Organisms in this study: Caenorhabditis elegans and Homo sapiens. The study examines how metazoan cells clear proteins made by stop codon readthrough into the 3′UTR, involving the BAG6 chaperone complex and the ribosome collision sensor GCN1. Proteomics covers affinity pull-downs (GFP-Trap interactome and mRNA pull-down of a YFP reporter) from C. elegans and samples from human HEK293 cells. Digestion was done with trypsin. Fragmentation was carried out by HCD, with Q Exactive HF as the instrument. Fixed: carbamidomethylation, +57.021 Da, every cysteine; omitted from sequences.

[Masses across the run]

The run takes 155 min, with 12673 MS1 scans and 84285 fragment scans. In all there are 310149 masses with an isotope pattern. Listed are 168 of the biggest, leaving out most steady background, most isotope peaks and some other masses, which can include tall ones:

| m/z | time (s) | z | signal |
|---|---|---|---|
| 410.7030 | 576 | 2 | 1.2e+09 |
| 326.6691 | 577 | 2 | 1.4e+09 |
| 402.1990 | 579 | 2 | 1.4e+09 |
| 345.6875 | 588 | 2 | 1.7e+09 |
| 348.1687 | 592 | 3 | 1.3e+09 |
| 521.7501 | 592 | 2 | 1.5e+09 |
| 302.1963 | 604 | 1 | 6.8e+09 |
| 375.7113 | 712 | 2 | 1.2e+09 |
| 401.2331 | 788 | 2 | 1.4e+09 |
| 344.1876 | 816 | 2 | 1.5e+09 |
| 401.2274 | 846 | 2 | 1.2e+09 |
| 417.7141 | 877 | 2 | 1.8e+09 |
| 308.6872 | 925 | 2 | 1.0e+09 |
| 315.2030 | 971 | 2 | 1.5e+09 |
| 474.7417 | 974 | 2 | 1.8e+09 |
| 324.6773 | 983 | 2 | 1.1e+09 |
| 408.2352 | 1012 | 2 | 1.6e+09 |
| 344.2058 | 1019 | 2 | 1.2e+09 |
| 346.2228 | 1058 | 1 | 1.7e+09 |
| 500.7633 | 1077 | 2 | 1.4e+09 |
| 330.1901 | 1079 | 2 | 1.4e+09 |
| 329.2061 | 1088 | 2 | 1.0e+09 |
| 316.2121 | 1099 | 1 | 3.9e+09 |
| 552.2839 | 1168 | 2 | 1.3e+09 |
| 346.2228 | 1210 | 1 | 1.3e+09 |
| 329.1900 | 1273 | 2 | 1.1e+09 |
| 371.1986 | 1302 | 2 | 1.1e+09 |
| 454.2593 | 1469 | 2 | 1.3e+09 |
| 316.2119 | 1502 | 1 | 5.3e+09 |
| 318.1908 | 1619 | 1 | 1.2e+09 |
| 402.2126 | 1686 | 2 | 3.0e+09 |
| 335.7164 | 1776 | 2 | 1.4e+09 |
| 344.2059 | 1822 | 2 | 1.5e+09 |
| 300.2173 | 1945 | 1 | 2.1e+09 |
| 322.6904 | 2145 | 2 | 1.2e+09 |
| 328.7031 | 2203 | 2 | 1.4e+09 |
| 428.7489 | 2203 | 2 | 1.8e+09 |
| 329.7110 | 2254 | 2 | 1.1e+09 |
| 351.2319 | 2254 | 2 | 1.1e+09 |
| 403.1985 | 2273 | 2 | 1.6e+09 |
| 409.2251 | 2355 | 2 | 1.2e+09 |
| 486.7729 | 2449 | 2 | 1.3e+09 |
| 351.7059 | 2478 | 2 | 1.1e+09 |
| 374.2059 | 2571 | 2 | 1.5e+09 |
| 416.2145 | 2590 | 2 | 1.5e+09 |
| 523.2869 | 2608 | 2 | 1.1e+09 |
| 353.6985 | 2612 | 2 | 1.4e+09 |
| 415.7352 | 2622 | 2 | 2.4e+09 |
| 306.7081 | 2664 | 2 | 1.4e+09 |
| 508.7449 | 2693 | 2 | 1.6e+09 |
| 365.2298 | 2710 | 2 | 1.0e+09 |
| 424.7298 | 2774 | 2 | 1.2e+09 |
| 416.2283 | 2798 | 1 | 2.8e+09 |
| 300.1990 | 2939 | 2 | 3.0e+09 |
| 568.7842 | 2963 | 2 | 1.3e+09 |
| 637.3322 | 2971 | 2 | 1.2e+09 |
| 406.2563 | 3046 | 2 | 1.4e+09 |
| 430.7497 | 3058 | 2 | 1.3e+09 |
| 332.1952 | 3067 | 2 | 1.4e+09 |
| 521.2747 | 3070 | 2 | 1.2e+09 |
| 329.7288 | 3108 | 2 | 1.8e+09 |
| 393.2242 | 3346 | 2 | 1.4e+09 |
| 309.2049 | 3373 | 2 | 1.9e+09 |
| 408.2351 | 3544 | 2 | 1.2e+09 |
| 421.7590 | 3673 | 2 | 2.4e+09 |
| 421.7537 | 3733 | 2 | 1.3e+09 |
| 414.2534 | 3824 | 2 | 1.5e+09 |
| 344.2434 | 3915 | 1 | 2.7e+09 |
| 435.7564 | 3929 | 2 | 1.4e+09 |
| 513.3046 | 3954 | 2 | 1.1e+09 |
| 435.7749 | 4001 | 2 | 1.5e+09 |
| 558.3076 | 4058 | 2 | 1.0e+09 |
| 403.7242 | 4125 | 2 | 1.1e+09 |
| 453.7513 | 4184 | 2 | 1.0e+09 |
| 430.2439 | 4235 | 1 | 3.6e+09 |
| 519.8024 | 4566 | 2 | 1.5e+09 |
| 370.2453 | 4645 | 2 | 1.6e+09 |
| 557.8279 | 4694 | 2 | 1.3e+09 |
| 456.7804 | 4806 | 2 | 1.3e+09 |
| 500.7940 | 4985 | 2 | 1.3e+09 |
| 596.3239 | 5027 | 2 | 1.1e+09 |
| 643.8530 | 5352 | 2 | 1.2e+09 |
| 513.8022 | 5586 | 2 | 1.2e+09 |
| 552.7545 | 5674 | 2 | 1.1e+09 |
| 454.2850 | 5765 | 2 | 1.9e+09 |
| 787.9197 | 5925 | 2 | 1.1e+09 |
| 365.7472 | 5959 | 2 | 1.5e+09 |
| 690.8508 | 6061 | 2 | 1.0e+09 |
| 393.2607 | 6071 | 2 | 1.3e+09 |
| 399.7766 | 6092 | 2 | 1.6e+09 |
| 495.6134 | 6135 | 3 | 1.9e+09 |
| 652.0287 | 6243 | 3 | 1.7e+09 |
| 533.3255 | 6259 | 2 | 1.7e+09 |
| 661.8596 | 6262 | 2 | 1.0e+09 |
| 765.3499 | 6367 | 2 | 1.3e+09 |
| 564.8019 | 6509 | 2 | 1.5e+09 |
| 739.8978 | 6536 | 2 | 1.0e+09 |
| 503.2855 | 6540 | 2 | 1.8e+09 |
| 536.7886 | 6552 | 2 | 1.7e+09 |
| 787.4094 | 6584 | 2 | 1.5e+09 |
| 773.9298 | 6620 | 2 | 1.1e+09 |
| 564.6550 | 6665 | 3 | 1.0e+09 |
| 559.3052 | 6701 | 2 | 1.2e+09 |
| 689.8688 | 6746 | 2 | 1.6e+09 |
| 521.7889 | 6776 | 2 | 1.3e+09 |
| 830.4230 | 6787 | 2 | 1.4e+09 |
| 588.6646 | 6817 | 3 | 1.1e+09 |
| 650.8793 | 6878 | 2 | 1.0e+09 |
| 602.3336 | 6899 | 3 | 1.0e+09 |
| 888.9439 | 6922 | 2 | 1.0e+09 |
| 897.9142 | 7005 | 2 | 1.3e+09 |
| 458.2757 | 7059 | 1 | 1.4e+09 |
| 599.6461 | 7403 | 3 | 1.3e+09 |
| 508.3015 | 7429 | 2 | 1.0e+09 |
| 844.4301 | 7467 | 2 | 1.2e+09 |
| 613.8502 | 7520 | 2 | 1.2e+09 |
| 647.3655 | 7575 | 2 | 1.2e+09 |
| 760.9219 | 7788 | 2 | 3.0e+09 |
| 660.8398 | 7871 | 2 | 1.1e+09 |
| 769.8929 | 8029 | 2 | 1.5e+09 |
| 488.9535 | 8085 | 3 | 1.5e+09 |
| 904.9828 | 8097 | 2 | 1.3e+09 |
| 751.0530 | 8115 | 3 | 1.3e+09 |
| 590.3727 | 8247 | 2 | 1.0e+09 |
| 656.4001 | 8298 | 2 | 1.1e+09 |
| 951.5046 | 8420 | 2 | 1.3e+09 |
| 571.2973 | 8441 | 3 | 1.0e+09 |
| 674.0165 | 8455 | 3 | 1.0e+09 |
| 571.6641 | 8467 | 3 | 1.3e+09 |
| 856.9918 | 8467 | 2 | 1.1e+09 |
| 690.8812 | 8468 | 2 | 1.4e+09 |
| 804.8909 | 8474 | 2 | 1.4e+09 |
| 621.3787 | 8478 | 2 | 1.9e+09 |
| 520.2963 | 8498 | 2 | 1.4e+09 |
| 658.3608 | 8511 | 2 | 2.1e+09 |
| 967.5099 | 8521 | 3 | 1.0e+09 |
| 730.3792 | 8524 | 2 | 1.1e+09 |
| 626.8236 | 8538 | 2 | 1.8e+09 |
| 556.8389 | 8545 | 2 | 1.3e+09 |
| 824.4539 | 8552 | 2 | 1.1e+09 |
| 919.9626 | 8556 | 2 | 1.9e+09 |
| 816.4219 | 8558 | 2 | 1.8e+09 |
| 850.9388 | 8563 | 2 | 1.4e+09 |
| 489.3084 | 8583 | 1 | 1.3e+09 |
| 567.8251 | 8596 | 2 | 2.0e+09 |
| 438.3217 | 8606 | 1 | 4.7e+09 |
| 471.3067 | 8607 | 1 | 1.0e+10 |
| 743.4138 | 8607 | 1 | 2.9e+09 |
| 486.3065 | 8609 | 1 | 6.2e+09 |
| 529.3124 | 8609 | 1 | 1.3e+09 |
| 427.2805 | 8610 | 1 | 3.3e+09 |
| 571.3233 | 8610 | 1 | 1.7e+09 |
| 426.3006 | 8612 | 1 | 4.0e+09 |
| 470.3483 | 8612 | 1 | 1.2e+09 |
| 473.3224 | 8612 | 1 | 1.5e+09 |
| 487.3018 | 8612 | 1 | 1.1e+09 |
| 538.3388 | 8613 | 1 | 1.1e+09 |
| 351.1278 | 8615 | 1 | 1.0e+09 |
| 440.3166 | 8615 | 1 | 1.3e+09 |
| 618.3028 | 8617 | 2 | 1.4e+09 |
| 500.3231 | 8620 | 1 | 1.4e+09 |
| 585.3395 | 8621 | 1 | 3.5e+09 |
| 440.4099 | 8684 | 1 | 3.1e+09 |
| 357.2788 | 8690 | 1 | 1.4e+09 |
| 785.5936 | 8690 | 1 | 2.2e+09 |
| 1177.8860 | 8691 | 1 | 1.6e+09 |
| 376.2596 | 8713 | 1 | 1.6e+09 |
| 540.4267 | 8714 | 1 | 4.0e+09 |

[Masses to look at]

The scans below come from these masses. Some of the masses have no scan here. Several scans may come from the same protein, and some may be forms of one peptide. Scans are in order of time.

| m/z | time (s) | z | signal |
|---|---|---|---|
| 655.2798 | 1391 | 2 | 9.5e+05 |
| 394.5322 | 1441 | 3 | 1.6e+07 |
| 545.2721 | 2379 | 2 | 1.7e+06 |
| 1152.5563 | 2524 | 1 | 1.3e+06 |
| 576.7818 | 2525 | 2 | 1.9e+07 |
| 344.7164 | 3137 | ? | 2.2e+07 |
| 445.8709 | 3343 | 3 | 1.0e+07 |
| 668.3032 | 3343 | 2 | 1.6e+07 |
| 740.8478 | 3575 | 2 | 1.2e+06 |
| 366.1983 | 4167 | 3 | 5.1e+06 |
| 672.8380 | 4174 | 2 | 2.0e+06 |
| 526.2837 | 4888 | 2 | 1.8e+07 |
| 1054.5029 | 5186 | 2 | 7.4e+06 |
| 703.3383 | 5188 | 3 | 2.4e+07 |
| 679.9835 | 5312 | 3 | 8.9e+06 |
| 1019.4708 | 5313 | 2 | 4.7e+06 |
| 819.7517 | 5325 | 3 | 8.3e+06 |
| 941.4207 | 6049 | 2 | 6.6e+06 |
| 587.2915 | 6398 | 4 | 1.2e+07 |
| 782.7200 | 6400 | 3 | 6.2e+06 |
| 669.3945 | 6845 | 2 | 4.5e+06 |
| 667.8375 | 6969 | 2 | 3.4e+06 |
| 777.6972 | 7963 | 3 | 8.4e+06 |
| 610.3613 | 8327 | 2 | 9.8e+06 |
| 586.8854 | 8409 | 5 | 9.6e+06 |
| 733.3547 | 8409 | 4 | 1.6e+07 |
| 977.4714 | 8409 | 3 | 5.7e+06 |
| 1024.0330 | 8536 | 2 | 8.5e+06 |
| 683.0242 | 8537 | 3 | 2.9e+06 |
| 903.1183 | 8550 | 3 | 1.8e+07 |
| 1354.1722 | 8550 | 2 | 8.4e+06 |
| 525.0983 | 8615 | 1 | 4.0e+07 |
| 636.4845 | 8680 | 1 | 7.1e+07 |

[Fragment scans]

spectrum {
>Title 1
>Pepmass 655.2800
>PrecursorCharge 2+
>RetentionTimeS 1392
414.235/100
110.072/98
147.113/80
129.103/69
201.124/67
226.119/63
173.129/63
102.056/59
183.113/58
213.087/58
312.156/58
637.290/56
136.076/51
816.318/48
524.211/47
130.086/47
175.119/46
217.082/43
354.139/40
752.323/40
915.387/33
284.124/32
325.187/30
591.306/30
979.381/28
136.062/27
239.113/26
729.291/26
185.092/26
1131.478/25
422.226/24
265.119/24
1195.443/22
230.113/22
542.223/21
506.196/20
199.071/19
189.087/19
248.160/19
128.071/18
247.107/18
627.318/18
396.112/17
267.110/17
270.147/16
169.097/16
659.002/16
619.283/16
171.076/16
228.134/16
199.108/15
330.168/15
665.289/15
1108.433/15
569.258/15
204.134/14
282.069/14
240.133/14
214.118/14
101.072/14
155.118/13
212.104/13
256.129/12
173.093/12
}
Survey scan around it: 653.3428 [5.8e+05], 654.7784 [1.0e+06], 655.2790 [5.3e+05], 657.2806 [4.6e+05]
Ion assignments: 147.113 is y1; 248.160 is y2; 422.226 is y4; 569.258 is y5; 729.291 is y6; 816.318 is y7; 979.381 is y8; 1108.433 is y9; 1195.443 is y10; 201.124 is b2; 330.168 is b3; 129.103 is y1-H2O; 130.086 is y1-NH3; 665.289 is y6-CH4SO; 752.323 is y7-CH4SO; 915.387 is y8-CH4SO; 183.113 is b2-H2O; 312.156 is b3-H2O; 173.129 is a2; 102.056 is Imm-E; 136.076 is Imm-Y
Peptide call: LSEYSCM[Oxidation]SSTK via the M+1 peak
Assignment confidence: confident
Could also be: -

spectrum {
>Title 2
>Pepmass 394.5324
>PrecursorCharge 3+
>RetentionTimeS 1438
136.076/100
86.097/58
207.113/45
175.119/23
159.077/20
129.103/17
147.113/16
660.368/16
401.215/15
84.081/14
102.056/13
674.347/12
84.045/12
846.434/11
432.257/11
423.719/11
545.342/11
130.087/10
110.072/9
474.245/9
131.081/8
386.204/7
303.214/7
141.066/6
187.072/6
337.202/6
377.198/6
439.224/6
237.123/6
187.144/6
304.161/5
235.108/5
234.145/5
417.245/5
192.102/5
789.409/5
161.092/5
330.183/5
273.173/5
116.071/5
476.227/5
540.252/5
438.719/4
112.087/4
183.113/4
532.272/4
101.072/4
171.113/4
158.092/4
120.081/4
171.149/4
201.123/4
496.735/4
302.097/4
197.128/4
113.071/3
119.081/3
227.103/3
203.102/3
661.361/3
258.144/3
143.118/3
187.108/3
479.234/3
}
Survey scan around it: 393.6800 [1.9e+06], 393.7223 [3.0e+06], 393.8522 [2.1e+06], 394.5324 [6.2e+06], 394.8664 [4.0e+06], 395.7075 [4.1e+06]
Ion assignments: 147.113 is y1; 131.081 is y2++; 438.719 is y8++; 474.245 is y9++; 235.108 is b2; 129.103 is y1-H2O; 130.087 is y1-NH3; 207.113 is a2; 84.045 is Imm-E-H2O; 84.081 is Imm-K-NH3; 86.097 is Imm-L/I; 101.072 is Imm-Q; 102.056 is Imm-E; 120.081 is Imm-F
Peptide call: SFAEGQTSINK
Assignment confidence: unlikely
Could also be: -

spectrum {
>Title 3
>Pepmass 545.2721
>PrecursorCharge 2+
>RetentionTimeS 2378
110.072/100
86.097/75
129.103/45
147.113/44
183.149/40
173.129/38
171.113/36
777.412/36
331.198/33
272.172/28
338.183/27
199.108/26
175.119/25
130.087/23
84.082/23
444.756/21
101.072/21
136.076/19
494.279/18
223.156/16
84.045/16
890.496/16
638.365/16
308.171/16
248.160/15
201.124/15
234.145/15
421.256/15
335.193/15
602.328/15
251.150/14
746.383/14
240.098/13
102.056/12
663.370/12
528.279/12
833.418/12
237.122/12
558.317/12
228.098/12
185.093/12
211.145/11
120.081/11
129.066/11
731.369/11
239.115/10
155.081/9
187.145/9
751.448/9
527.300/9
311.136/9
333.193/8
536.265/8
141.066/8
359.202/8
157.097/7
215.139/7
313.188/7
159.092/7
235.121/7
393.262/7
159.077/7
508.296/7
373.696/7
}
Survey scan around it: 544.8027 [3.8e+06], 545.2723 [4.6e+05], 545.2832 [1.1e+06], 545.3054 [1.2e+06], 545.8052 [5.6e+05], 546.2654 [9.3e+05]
Ion assignments: 175.119 is y1; 272.172 is y2; 746.383 is y6; 373.696 is y6++; 833.418 is y7; 239.115 is b2-H2O; 240.098 is b2-NH3; 101.072 is a1; 536.265 is precursor-H2O++; 84.045 is Imm-E-H2O; 102.056 is Imm-E; 120.081 is Imm-F
Peptide call: QQSPTFEPR
Assignment confidence: likely
Could also be: -

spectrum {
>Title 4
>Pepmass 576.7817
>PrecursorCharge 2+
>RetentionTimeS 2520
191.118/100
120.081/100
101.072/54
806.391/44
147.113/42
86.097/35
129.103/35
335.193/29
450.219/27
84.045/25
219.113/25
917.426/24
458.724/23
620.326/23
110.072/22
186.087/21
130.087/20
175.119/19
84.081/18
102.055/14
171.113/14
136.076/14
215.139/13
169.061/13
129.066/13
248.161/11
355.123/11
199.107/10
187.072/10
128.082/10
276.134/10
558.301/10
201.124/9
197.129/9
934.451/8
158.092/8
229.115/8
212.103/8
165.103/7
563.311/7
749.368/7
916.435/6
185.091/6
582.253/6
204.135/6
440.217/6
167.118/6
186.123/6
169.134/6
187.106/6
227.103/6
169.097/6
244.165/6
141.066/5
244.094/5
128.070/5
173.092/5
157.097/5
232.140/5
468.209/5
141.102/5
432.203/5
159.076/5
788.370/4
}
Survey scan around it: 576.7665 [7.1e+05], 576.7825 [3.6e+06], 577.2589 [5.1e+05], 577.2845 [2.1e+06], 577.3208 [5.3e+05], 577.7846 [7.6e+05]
Ion assignments: 147.113 is y1; 248.161 is y2; 335.193 is y3; 450.219 is y4; 620.326 is y6; 749.368 is y7; 806.391 is y8; 934.451 is y9; 219.113 is b2; 129.103 is y1-H2O; 130.087 is y1-NH3; 916.435 is y9-H2O; 917.426 is y9-NH3; 458.724 is y9-H2O++; 191.118 is a2; 158.092 is internal QG-CO; 159.076 is internal GE-CO; 169.061 is internal GE-H2O; 171.113 is internal GL; 186.087 is internal QG; 187.072 is internal GE; 244.094 is internal GEG; 276.134 is internal FQ; 84.045 is Imm-E-H2O; 84.081 is Imm-K-NH3; 86.097 is Imm-L/I; 101.072 is Imm-Q; 102.055 is Imm-E; 120.081 is Imm-F
Peptide call: AFQGEGLDSTK
Assignment confidence: confident
Could also be: -

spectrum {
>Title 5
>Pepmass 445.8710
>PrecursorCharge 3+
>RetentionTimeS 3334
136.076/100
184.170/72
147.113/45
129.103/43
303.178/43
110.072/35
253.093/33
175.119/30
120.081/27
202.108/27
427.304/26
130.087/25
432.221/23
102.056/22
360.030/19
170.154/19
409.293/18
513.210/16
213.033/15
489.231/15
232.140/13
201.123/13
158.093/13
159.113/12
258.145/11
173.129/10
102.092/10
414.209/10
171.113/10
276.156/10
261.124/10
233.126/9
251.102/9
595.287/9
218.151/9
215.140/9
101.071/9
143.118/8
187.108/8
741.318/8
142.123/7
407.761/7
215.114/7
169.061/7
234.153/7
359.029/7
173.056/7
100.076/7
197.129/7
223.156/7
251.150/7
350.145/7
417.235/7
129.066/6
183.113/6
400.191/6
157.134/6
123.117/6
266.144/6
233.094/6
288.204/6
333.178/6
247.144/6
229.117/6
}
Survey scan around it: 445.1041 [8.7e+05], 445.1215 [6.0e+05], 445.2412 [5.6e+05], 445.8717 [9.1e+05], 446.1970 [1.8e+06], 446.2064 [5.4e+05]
Ion assignments: 175.119 is y1; 232.140 is y2; 303.178 is y3; 432.221 is y4; 595.287 is y5; 253.093 is b2; 350.145 is b3; 513.210 is b4; 741.318 is b6; 158.093 is y1-NH3; 215.114 is y2-NH3; 414.209 is y4-H2O; 489.231 is internal PYID; 102.056 is Imm-E; 110.072 is Imm-H; 136.076 is Imm-Y
Peptide call: DHPYIDYEAGR
Assignment confidence: confident
Could also be: -

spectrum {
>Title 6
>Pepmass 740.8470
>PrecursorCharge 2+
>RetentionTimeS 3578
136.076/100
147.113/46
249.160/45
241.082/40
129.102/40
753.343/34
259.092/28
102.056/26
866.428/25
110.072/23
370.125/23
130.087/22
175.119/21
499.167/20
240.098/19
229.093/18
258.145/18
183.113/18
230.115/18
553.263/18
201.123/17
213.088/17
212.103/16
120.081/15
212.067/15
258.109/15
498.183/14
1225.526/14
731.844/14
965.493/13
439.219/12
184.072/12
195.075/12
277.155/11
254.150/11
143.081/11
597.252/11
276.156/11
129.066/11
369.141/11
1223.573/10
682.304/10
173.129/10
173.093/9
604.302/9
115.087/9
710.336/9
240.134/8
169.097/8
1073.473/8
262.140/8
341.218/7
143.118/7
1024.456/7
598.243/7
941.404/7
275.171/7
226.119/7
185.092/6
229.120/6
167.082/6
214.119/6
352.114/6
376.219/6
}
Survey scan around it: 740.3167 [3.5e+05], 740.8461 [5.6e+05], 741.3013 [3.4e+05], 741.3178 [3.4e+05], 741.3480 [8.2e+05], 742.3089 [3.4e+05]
Ion assignments: 147.113 is y1; 276.156 is y2; 439.219 is y3; 553.263 is y4; 682.304 is y5; 753.343 is y6; 866.428 is y7; 965.493 is y8; 1223.573 is y10; 258.109 is b2; 129.102 is y1-H2O; 130.087 is y1-NH3; 258.145 is y2-H2O; 240.098 is b2-H2O; 241.082 is b2-NH3; 369.141 is b3-H2O; 370.125 is b3-NH3; 498.183 is b4-H2O; 499.167 is b4-NH3; 597.252 is b5-H2O; 710.336 is b6-H2O; 1024.456 is b9-H2O; 230.115 is a2; 731.844 is precursor-H2O++; 201.123 is internal EV-CO; 229.120 is internal EV; 259.092 is internal EE; 102.056 is Imm-E; 136.076 is Imm-Y
Peptide call: QEEEVIAENYEK
Assignment confidence: confident
Could also be: -

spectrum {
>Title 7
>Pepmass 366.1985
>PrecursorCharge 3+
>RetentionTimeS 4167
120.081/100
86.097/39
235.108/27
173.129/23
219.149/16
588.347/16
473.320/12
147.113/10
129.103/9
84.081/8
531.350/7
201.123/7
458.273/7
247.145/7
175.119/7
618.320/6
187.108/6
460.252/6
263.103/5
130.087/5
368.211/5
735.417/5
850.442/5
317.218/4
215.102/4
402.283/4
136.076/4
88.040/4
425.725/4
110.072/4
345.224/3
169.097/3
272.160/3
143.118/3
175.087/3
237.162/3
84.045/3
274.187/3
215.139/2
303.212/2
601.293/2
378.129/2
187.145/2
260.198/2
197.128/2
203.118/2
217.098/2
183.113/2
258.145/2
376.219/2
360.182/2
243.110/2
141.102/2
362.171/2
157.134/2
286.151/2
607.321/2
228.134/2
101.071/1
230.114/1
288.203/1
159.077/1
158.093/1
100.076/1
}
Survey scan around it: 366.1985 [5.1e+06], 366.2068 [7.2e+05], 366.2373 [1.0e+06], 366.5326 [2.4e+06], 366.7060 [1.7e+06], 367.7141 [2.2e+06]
Ion assignments: 147.113 is y1; 303.212 is y2; 402.283 is y3; 473.320 is y4; 237.162 is y4++; 588.347 is y5; 735.417 is y6; 368.211 is y6++; 850.442 is y7; 425.725 is y7++; 247.145 is b2; 362.171 is b3; 129.103 is y1-H2O; 130.087 is y1-NH3; 219.149 is a2; 187.108 is internal VD-CO; 215.102 is internal VD; 235.108 is internal DF-CO; 263.103 is internal DF; 378.129 is internal DFD; 84.081 is Imm-K-NH3; 88.040 is Imm-D; 120.081 is Imm-F
Peptide call: FVDFDAVRK
Assignment confidence: confident
Could also be: -

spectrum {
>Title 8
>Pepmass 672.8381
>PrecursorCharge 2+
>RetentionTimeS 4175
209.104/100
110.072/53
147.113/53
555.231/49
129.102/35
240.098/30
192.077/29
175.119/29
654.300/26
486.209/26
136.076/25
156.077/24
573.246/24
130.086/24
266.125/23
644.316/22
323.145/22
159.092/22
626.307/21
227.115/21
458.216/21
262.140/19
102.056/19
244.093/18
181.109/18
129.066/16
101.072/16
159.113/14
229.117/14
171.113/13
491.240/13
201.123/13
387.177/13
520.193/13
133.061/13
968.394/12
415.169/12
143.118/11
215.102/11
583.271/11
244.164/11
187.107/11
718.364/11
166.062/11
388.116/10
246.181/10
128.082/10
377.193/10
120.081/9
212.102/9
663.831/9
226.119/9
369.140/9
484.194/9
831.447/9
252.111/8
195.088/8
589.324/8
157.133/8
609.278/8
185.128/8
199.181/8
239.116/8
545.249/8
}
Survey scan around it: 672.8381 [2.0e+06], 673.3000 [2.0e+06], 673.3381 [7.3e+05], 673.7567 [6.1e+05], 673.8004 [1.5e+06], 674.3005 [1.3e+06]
Ion assignments: 147.113 is y1; 246.181 is y2; 589.324 is y5; 718.364 is y6; 831.447 is y7; 129.102 is y1-H2O; 130.086 is y1-NH3; 239.116 is b2-H2O; 240.098 is b2-NH3; 369.140 is b3-NH3; 968.394 is b8-H2O; 101.072 is a1; 663.831 is precursor-H2O++; 102.056 is Imm-E
Peptide call: QQEQLEDDLVK
Assignment confidence: confident
Could also be: -

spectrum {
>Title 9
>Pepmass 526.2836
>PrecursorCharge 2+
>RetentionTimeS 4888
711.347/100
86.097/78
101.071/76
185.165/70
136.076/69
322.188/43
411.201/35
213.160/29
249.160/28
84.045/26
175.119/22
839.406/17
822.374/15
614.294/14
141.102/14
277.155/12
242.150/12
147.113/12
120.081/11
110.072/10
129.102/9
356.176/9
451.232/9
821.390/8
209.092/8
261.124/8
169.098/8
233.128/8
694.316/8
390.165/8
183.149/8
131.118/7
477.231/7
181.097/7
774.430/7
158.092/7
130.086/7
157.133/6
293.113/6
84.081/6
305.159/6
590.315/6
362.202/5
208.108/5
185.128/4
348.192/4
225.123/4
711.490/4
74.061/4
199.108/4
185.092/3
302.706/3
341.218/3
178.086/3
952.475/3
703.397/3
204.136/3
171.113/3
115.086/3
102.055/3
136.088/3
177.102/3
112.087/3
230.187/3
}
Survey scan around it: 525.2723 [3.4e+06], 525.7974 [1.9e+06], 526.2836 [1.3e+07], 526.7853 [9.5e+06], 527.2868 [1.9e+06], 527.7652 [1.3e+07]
Ion assignments: 175.119 is y1; 322.188 is y2; 451.232 is y3; 614.294 is y4; 711.347 is y5; 356.176 is y5++; 839.406 is y6; 213.160 is b2; 341.218 is b3; 158.092 is y1-NH3; 305.159 is y2-NH3; 694.316 is y5-NH3; 821.390 is y6-H2O; 822.374 is y6-NH3; 411.201 is y6-H2O++; 185.165 is a2; 233.128 is internal PY-CO; 242.150 is internal LQ; 261.124 is internal PY; 293.113 is internal YE; 390.165 is internal PYE; 84.045 is Imm-E-H2O; 86.097 is Imm-L/I; 101.071 is Imm-Q; 102.055 is Imm-E; 112.087 is Imm-R-NH3; 120.081 is Imm-F; 136.076 is Imm-Y
Peptide call: VLQPYEFR
Assignment confidence: confident
Could also be: -
Looks chimeric with: YLAIIDNTK, 2+, precursor 525.80. Ions: 147.113 is y1; 277.155 is b2; 348.192 is b3; 362.202 is y3; 477.231 is y4; 590.315 is y5; 703.397 is y6

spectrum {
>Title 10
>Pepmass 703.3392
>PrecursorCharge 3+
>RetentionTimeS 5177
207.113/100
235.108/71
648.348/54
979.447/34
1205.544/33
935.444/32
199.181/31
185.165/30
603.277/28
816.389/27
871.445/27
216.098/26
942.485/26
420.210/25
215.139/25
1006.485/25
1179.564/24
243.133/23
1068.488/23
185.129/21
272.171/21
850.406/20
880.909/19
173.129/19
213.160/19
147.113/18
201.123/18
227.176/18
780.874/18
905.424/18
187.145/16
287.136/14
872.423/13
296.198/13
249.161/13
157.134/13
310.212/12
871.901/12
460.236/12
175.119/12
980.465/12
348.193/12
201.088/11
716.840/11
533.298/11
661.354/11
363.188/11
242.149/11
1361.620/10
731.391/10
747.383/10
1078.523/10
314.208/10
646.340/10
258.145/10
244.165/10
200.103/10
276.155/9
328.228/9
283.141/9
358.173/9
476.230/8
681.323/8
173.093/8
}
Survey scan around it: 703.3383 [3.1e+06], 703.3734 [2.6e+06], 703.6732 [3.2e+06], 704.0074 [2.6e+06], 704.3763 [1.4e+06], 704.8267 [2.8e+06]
Ion assignments: 147.113 is y1; 276.155 is y2; 363.188 is y3; 420.210 is y4; 533.298 is y5; 661.354 is y6; 905.424 is y8; 1068.488 is y9; 1205.544 is y10; 603.277 is y10++; 681.323 is y12++; 716.840 is y13++; 780.874 is y15++; 816.389 is y16++; 880.909 is y17++; 235.108 is b2; 348.193 is b3; 258.145 is y2-H2O; 173.093 is y3-H2O++; 871.901 is y17-H2O++; 207.113 is a2; 200.103 is internal AGA
Peptide call: AYIEAGAAGVHYEDQLGSEK
Assignment confidence: confident
Could also be: -
Looks chimeric with: LASQAGM[Oxidation]TGIGMPR, 2+, precursor 703.35. Ions: 175.119 is y1; 185.129 is b2; 272.171 is y2; 460.236 is y4; 731.391 is y7; 935.444 is y9; 1006.485 is y10

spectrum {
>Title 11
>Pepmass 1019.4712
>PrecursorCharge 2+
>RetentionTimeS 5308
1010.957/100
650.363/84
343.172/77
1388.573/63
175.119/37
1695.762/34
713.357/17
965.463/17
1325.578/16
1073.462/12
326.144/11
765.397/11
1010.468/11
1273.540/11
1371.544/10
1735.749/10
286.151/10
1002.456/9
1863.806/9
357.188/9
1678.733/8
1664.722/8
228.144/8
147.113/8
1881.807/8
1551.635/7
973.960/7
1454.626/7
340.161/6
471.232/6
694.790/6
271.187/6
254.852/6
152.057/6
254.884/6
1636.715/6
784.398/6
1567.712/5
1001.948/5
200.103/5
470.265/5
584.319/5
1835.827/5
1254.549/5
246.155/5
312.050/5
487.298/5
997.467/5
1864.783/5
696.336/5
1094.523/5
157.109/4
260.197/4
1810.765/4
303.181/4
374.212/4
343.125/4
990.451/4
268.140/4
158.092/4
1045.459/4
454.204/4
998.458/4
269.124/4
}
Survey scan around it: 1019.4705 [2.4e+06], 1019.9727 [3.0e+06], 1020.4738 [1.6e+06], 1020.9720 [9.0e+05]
Ion assignments: 175.119 is y1; 303.181 is y2; 374.212 is y3; 487.298 is y4; 650.363 is y5; 765.397 is y6; 965.463 is y8; 1094.523 is y9; 1254.549 is y10; 1325.578 is y11; 1454.626 is y12; 1567.712 is y13; 1695.762 is y14; 1810.765 is y15; 1881.807 is y16; 228.144 is b2; 343.172 is b3; 471.232 is b4; 584.319 is b5; 713.357 is b6; 784.398 is b7; 1073.462 is b9; 1273.540 is b11; 1388.573 is b12; 694.790 is b12++; 1551.635 is b13; 1664.722 is b14; 1735.749 is b15; 1863.806 is b16; 157.109 is y1-H2O; 158.092 is y1-NH3; 286.151 is y2-NH3; 357.188 is y3-NH3; 470.265 is y4-NH3; 1678.733 is y14-NH3; 1864.783 is y16-NH3; 326.144 is b3-NH3; 454.204 is b4-NH3; 696.336 is b6-NH3; 1371.544 is b12-NH3; 1636.715 is a14; 1835.827 is a16; 1010.468 is precursor-H2O++; 1010.957 is precursor-NH3++; 200.103 is internal AQ
Peptide call: RADQIEACEAEDYLAQR
Assignment confidence: confident
Could also be: -

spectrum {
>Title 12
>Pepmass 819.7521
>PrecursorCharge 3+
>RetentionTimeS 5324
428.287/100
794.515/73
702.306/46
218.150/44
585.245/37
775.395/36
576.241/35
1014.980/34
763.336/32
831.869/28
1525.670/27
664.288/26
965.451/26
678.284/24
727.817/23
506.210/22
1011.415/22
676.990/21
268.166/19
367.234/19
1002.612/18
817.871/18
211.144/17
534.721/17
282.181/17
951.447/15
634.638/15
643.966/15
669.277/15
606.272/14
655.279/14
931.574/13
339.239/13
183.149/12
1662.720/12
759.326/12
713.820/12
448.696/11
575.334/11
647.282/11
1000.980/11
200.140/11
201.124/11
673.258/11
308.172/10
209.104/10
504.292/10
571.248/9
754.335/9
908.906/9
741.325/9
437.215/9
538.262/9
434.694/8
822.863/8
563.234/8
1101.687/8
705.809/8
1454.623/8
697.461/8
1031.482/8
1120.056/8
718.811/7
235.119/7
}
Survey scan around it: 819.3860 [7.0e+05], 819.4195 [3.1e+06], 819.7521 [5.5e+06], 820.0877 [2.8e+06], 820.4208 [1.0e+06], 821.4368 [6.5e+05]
Ion assignments: 218.150 is y2; 428.287 is y4; 697.461 is y7; 794.515 is y8; 931.574 is y9; 1002.612 is y10; 1101.687 is y11; 702.306 is b6; 759.326 is b7; 448.696 is b8++; 1011.415 is b9; 506.210 is b9++; 534.721 is b10++; 585.245 is b11++; 678.284 is b12++; 1454.623 is b13; 727.817 is b13++; 1525.670 is b14; 763.336 is b14++; 1662.720 is b15; 831.869 is b15++; 908.906 is b17++; 965.451 is b18++; 1014.980 is b19++; 1120.056 is b21++; 200.140 is y2-H2O; 201.124 is y2-NH3; 576.241 is b11-H2O++; 669.277 is b12-H2O++; 718.811 is b13-H2O++; 754.335 is b14-H2O++; 822.863 is b15-H2O++; 183.149 is internal PL-CO; 209.104 is internal AH; 211.144 is internal PL; 235.119 is internal HP; 268.166 is internal PGL; 282.181 is internal PLA; 308.172 is internal VAH; 367.234 is internal PGLV
Peptide call: EREATDGHDGTWVAHPGLVPLAK via the M+1 peak
Assignment confidence: confident
Could also be: -

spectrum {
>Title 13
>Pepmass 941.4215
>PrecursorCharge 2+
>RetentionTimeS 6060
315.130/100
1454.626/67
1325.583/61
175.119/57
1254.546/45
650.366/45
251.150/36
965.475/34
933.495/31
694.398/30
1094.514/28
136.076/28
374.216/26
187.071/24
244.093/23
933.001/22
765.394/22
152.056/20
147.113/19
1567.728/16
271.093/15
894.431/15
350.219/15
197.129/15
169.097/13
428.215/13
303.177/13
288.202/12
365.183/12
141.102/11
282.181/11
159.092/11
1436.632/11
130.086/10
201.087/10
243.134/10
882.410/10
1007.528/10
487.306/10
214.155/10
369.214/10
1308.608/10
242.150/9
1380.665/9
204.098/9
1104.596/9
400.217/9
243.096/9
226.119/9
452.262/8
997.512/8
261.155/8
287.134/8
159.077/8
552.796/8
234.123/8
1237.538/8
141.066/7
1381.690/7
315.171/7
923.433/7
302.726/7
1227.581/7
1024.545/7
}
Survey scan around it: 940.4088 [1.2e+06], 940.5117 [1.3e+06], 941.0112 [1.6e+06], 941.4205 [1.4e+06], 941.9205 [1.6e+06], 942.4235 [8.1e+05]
Against scan 11, the neutral mass is about 156.10 Da lighter. The peaks in common include scan 11's y5, y6, y8, y9, y10, y11, y12 and y13. Moved by the same mass: that scan's b3 to 187.071 (b2 here), b4 to 315.130 (b3 here), b5 to 428.215 (b4 here).
Ion assignments: 175.119 is y1; 303.177 is y2; 374.216 is y3; 487.306 is y4; 650.366 is y5; 765.394 is y6; 894.431 is y7; 965.475 is y8; 1094.514 is y9; 1254.546 is y10; 1325.583 is y11; 1454.626 is y12; 1567.728 is y13; 187.071 is b2; 315.130 is b3; 428.215 is b4; 1237.538 is y10-NH3; 1436.632 is y12-H2O; 159.077 is a2; 287.134 is a3; 400.217 is a4; 201.087 is internal EA; 214.155 is internal QI-CO; 242.150 is internal QI; 243.134 is internal IE; 244.093 is internal DQ; 136.076 is Imm-Y
Peptide call: ADQIEACEAEDYLAQR
Assignment confidence: confident
Could also be: -

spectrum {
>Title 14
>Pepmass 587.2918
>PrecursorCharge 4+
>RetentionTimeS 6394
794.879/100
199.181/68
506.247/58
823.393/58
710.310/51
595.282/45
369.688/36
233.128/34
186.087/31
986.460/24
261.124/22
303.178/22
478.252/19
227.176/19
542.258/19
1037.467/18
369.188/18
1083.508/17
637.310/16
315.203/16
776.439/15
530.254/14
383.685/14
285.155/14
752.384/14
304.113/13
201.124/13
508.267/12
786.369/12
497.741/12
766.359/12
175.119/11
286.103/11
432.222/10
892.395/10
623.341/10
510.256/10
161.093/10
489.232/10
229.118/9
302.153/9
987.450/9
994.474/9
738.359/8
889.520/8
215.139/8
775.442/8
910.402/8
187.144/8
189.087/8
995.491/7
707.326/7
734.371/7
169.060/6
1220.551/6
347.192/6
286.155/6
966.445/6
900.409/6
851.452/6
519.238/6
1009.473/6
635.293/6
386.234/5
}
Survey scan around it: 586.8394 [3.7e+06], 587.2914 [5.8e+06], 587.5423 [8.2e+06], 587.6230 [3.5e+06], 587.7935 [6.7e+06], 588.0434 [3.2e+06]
Against scan 5, this peptide measures about 1010.55 Da heavier. Recurring here: that scan's y1, y3, y4 and y5.
Ion assignments: 175.119 is y1; 303.178 is y3; 432.222 is y4; 595.282 is y5; 710.310 is y6; 823.393 is y7; 986.460 is y8; 1083.508 is y9; 542.258 is y9++; 794.879 is y13++; 530.254 is y13+++; 966.445 is y16++; 707.326 is y18+++; 227.176 is b2; 786.369 is y13-NH3++; 199.181 is a2; 161.093 is internal TS-CO; 187.144 is internal LT-CO; 189.087 is internal TS; 201.124 is internal DI-CO; 215.139 is internal LT; 229.118 is internal DI; 233.128 is internal PY-CO; 261.124 is internal PY; 286.103 is internal TSD-H2O; 304.113 is internal TSD; 369.188 is internal DPR; 489.232 is internal PYID; 506.247 is internal PRDH; 766.359 is internal PRDHPY
Peptide call: LLTSDIDPRDHPYIDYEAGR
Assignment confidence: confident
Could also be: -
Looks chimeric with: RFGFEEGSVELYAEK, 3+, precursor 587.62. Ions: 347.192 is y3; 508.267 is b4; 510.256 is y4; 623.341 is y5; 637.310 is b5; 752.384 is y6; 851.452 is y7; 910.402 is b8; 1009.473 is b9

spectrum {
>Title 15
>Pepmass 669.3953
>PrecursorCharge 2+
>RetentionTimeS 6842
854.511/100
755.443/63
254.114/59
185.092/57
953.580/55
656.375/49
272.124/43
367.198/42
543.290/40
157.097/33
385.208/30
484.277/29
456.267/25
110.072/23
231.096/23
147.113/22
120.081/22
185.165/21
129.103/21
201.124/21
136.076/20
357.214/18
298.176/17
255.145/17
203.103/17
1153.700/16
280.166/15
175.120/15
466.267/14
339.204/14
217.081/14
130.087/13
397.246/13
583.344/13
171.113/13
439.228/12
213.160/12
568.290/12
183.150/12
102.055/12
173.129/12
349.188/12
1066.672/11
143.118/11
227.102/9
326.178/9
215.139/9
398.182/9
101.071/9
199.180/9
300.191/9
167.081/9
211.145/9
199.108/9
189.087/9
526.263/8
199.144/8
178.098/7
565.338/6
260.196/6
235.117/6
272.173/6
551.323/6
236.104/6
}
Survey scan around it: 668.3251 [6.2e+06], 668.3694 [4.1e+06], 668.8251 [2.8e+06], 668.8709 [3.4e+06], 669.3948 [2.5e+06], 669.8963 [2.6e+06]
Ion assignments: 175.120 is y1; 272.173 is y2; 543.290 is y5; 656.375 is y6; 755.443 is y7; 854.511 is y8; 953.580 is y9; 1066.672 is y10; 1153.700 is y11; 185.092 is b2; 272.124 is b3; 385.208 is b4; 484.277 is b5; 583.344 is b6; 255.145 is y2-NH3; 439.228 is y4-NH3; 526.263 is y5-NH3; 167.081 is b2-H2O; 254.114 is b3-H2O; 367.198 is b4-H2O; 466.267 is b5-H2O; 565.338 is b6-H2O; 157.097 is a2; 357.214 is a4; 173.129 is internal SL-CO; 185.165 is internal LV-CO; 199.144 is internal VV; 201.124 is internal SL; 213.160 is internal LV; 280.166 is internal PSL-H2O; 298.176 is internal PSL; 300.191 is internal SLV; 397.246 is internal PSLV
Peptide call: SPSLVVVISPSPR
Assignment confidence: confident
Could also be: -

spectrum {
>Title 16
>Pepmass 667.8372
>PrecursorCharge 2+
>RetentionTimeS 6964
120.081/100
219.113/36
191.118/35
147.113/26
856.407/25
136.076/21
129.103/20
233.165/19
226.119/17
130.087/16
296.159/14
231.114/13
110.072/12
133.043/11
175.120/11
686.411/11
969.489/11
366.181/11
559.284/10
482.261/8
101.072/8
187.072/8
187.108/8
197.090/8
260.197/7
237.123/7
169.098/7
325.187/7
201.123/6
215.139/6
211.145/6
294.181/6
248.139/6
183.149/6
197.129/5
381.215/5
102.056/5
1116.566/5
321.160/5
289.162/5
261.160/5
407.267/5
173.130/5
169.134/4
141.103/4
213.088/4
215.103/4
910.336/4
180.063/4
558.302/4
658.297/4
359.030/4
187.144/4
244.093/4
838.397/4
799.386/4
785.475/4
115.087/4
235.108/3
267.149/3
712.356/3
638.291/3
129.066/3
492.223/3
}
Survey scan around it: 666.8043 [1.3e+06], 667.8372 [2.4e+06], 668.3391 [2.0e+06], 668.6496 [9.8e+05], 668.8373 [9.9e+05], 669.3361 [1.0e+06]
Ion assignments: 147.113 is y1; 294.181 is y2; 381.215 is y3; 482.261 is y4; 712.356 is y6; 799.386 is y7; 856.407 is y8; 969.489 is y9; 1116.566 is y10; 219.113 is b2; 366.181 is b3; 129.103 is y1-H2O; 130.087 is y1-NH3; 838.397 is y8-H2O; 191.118 is a2; 233.165 is internal FI-CO; 235.108 is internal SF; 261.160 is internal FI; 102.056 is Imm-E; 120.081 is Imm-F
Peptide call: AFFIGSTETSFK
Assignment confidence: confident
Could also be: -

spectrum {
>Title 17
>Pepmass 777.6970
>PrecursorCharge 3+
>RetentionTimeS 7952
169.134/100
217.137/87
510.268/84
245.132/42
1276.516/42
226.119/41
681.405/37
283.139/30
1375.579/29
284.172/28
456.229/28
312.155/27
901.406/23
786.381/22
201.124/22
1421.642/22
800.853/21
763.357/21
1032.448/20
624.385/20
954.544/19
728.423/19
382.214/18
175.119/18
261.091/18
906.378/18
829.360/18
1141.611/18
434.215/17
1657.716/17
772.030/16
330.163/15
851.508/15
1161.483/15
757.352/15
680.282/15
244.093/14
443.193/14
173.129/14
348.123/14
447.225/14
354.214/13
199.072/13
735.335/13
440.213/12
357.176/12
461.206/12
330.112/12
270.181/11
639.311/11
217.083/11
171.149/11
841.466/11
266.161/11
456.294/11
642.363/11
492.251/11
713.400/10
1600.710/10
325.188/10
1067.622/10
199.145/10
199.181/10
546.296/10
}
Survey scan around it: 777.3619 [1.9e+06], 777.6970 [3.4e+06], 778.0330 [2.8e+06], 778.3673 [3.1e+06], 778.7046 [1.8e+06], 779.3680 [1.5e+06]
Ion assignments: 284.172 is y2; 510.268 is y4; 639.311 is y5; 786.381 is y6; 901.406 is y7; 1032.448 is y8; 1161.483 is y9; 1276.516 is y10; 1375.579 is y11; 1600.710 is y13; 800.853 is y13++; 1657.716 is y14; 829.360 is y14++; 245.132 is b2; 461.206 is b4; 266.161 is y2-H2O; 443.193 is b4-H2O; 217.137 is a2; 270.181 is internal LVG; 283.139 is internal GPQ; 325.188 is internal PQV; 330.112 is internal MES-H2O; 348.123 is internal MES; 440.213 is internal PQVD
Peptide call: LMESLVGPQVDEMDFEPEHK via the M+1 peak
Assignment confidence: confident
Could also be: -

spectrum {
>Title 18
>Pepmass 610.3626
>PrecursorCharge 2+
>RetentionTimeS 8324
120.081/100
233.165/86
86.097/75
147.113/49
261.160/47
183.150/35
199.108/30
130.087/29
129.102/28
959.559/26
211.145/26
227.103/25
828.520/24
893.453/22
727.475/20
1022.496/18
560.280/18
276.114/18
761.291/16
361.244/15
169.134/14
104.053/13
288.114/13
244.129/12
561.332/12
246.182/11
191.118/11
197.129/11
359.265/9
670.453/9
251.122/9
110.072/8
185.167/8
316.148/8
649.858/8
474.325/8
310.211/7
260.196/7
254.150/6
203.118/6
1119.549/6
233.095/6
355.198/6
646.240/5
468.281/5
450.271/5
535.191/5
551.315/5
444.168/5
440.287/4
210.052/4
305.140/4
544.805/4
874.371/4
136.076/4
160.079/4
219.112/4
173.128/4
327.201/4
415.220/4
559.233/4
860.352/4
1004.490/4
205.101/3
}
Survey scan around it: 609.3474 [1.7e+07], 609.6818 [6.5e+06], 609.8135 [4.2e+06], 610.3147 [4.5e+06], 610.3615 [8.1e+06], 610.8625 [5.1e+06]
Ion assignments: 147.113 is y1; 260.196 is y2; 361.244 is y3; 474.325 is y4; 670.453 is y6; 727.475 is y7; 828.520 is y8; 959.559 is y9; 261.160 is b2; 129.102 is y1-H2O; 130.087 is y1-NH3; 544.805 is y10-H2O++; 233.165 is a2; 169.134 is internal PV-CO; 197.129 is internal PV; 205.101 is internal MT-CO; 233.095 is internal MT; 254.150 is internal GPV; 310.211 is internal PVI; 355.198 is internal TGPV; 86.097 is Imm-L/I; 104.053 is Imm-M; 120.081 is Imm-F
Peptide call: LFMTGPVITIK
Assignment confidence: confident
Could also be: -

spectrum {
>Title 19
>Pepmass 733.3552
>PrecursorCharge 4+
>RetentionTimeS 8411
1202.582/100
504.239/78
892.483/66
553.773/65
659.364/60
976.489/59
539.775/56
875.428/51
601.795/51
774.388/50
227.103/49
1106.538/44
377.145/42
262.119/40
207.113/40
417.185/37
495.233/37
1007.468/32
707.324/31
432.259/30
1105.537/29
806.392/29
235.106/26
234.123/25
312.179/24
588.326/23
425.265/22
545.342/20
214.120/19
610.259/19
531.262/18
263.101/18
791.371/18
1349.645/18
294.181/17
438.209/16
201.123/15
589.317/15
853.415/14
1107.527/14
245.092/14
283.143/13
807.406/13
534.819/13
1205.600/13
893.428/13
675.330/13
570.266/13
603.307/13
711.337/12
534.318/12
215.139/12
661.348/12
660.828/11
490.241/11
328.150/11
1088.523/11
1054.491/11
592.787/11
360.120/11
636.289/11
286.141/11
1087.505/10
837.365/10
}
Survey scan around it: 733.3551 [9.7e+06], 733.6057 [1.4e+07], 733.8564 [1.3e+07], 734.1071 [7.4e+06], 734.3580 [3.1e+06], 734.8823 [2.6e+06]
Ion assignments: 312.179 is y2; 425.265 is y3; 588.326 is y4; 659.364 is y5; 774.388 is y6; 875.428 is y7; 976.489 is y8; 1105.537 is y9; 1202.582 is y10; 601.795 is y10++; 1349.645 is y11; 675.330 is y11++; 286.141 is b3; 570.266 is b5; 707.324 is b6; 806.392 is b7; 893.428 is b8; 1007.468 is b9; 504.239 is b9++; 1106.538 is b10; 553.773 is b10++; 1205.600 is b11; 603.307 is b11++; 791.371 is b14++; 1087.505 is y9-H2O; 592.787 is y10-H2O++; 1054.491 is y18-NH3++; 438.209 is b8-H2O++; 495.233 is b9-H2O++; 1088.523 is b10-H2O; 207.113 is internal AY-CO; 214.120 is internal NV; 227.103 is internal PE; 234.123 is internal NF-CO; 235.106 is internal AY; 262.119 is internal NF; 263.101 is internal DF; 328.150 is internal PET; 377.145 is internal NFD
Peptide call: GIDFHHVSNVVNFDFPETTDAYIHR
Assignment confidence: confident
Could also be: -

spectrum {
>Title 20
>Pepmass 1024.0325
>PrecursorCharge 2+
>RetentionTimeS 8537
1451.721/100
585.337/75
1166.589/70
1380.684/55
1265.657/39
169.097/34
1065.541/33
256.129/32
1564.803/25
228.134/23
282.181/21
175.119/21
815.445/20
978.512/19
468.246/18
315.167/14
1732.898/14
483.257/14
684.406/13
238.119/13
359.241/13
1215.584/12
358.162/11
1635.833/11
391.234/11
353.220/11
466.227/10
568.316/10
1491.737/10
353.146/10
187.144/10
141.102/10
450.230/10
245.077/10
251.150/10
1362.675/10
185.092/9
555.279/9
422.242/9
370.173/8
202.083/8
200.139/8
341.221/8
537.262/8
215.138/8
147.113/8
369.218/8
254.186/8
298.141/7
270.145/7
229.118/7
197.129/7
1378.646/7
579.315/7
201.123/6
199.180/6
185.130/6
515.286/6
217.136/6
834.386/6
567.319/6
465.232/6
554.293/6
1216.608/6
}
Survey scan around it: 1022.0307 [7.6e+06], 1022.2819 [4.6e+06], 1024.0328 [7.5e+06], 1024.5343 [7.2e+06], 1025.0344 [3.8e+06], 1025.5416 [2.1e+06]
Ion assignments: 175.119 is y1; 359.241 is y3; 585.337 is y5; 684.406 is y6; 815.445 is y7; 978.512 is y8; 1065.541 is y9; 1166.589 is y10; 1265.657 is y11; 1380.684 is y12; 1451.721 is y13; 1564.803 is y14; 1635.833 is y15; 1732.898 is y16; 228.134 is b2; 315.167 is b3; 483.257 is b5; 1362.675 is y12-H2O; 298.141 is b3-NH3; 466.227 is b5-NH3; 579.315 is b6-NH3; 1215.584 is b12-NH3; 200.139 is a2; 141.102 is internal PA-CO; 169.097 is internal PA; 185.092 is internal SP; 185.130 is internal AI; 197.129 is internal VP; 201.123 is internal VT; 202.083 is internal NS; 238.119 is internal SPA-H2O; 256.129 is internal SPA; 282.181 is internal PAI; 353.220 is internal PAIA; 370.173 is internal NSPA; 468.246 is internal PAIAD
Peptide call: INSPAIADVTSYMVPEALR
Assignment confidence: confident
Could also be: -

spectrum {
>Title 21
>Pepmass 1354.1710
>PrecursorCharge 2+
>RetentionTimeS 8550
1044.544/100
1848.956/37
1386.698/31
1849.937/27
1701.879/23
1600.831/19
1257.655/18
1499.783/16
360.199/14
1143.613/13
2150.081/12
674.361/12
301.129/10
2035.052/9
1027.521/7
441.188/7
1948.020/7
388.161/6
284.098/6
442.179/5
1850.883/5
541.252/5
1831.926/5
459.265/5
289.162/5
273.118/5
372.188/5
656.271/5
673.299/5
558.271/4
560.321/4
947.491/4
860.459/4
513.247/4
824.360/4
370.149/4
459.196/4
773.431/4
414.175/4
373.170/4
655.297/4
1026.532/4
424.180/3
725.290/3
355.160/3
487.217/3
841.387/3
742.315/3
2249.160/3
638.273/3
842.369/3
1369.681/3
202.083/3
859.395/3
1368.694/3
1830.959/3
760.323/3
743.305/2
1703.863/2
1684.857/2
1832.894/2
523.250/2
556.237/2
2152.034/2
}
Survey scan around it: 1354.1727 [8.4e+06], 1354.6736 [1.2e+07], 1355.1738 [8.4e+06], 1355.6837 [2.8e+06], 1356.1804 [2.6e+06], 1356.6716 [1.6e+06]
Ion assignments: 289.162 is y2; 360.199 is y3; 459.265 is y4; 560.321 is y5; 674.361 is y6; 773.431 is y7; 860.459 is y8; 947.491 is y9; 1044.544 is y10; 1143.613 is y11; 1257.655 is y12; 1386.698 is y13; 1499.783 is y14; 1600.831 is y15; 1701.879 is y16; 1848.956 is y17; 1948.020 is y18; 2035.052 is y19; 2150.081 is y20; 2249.160 is y21; 301.129 is b2; 388.161 is b3; 459.196 is b4; 558.271 is b5; 673.299 is b6; 760.323 is b7; 859.395 is b8; 1026.532 is y10-H2O; 1027.521 is y10-NH3; 1368.694 is y13-H2O; 1369.681 is y13-NH3; 1684.857 is y16-NH3; 1831.926 is y17-NH3; 370.149 is b3-H2O; 441.188 is b4-H2O; 656.271 is b6-NH3; 742.315 is b7-H2O; 743.305 is b7-NH3; 841.387 is b8-H2O; 842.369 is b8-NH3; 202.083 is internal NS; 273.118 is internal NSA; 372.188 is internal NSAV; 373.170 is internal SAVD
Peptide call: WNSAVDSVFTTIENVPSSVNTVANR
Assignment confidence: confident
Could also be: -

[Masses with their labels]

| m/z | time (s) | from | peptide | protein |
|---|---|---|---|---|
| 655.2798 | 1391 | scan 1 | LSEYSCM[Oxidation]SSTK via the M+1 peak | PDZ domain-containing protein (Q19823) |
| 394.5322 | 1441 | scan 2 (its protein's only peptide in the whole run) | SFAEGQTSINK (only a guess) | NSD3, if the peptide is right (rests on one peptide) |
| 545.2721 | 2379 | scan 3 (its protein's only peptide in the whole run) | QQSPTFEPR (uncertain) | C26B9.1, if the peptide is right (rests on one peptide) |
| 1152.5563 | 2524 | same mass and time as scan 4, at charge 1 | AFQGEGLDSTK | lbp-1 |
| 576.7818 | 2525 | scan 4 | AFQGEGLDSTK | lbp-1 |
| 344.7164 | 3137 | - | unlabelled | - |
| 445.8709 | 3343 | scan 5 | DHPYIDYEAGR | icl-1 |
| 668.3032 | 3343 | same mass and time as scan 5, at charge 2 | DHPYIDYEAGR | icl-1 |
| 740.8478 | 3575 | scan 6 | QEEEVIAENYEK | pqbp-1.1 |
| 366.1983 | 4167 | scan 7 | FVDFDAVRK | dyn-1 |
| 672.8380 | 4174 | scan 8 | QQEQLEDDLVK | let-418 |
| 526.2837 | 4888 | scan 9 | VLQPYEFR | C24H12.4 |
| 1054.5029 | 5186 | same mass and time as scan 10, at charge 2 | AYIEAGAAGVHYEDQLGSEK | icl-1 |
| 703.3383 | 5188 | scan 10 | AYIEAGAAGVHYEDQLGSEK | icl-1 |
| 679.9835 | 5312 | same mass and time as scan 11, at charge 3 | RADQIEACEAEDYLAQR | icl-1 |
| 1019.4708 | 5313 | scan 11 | RADQIEACEAEDYLAQR | icl-1 |
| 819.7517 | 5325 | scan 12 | EREATDGHDGTWVAHPGLVPLAK via the M+1 peak | icl-1 |
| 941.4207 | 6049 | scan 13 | ADQIEACEAEDYLAQR | icl-1 |
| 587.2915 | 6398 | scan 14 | LLTSDIDPRDHPYIDYEAGR | icl-1 |
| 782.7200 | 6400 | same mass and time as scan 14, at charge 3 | LLTSDIDPRDHPYIDYEAGR | icl-1 |
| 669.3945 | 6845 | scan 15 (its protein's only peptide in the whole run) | SPSLVVVISPSPR | spch-1 (rests on one peptide) |
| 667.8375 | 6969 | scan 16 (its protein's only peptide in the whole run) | AFFIGSTETSFK | PHD-type domain-containing protein (O45075) (rests on one peptide) |
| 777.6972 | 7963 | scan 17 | LMESLVGPQVDEMDFEPEHK via the M+1 peak | C24H12.4 |
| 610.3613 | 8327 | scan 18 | LFMTGPVITIK | C24H12.4 |
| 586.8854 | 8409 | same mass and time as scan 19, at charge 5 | GIDFHHVSNVVNFDFPETTDAYIHR | C24H12.4 |
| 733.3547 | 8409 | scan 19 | GIDFHHVSNVVNFDFPETTDAYIHR | C24H12.4 |
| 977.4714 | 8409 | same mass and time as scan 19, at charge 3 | GIDFHHVSNVVNFDFPETTDAYIHR | C24H12.4 |
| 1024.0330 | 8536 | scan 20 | INSPAIADVTSYMVPEALR | C24H12.4 |
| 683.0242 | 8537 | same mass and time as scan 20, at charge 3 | INSPAIADVTSYMVPEALR | C24H12.4 |
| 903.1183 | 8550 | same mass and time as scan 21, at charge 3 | WNSAVDSVFTTIENVPSSVNTVANR | MICOS complex subunit MIC13 (Q9TZE0) |
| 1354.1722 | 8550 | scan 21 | WNSAVDSVFTTIENVPSSVNTVANR | MICOS complex subunit MIC13 (Q9TZE0) |
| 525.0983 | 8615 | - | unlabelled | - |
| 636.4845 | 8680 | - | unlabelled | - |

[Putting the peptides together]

- Scans 5, 10, 11, 12, 13 and 14: 6 peptides of Bifunctional glyoxylate cycle protein (icl-1, Q10663). These scans cover residues 127-143, 169-188, 235-254 and 790-812 of its 968 residues.
- Scans 9, 17, 18, 19 and 20: 5 peptides of RNA helicase (C24H12.4, O17157). These scans cover residues 70-89, 288-298, 438-462, 502-509 and 575-593 of its 634 residues.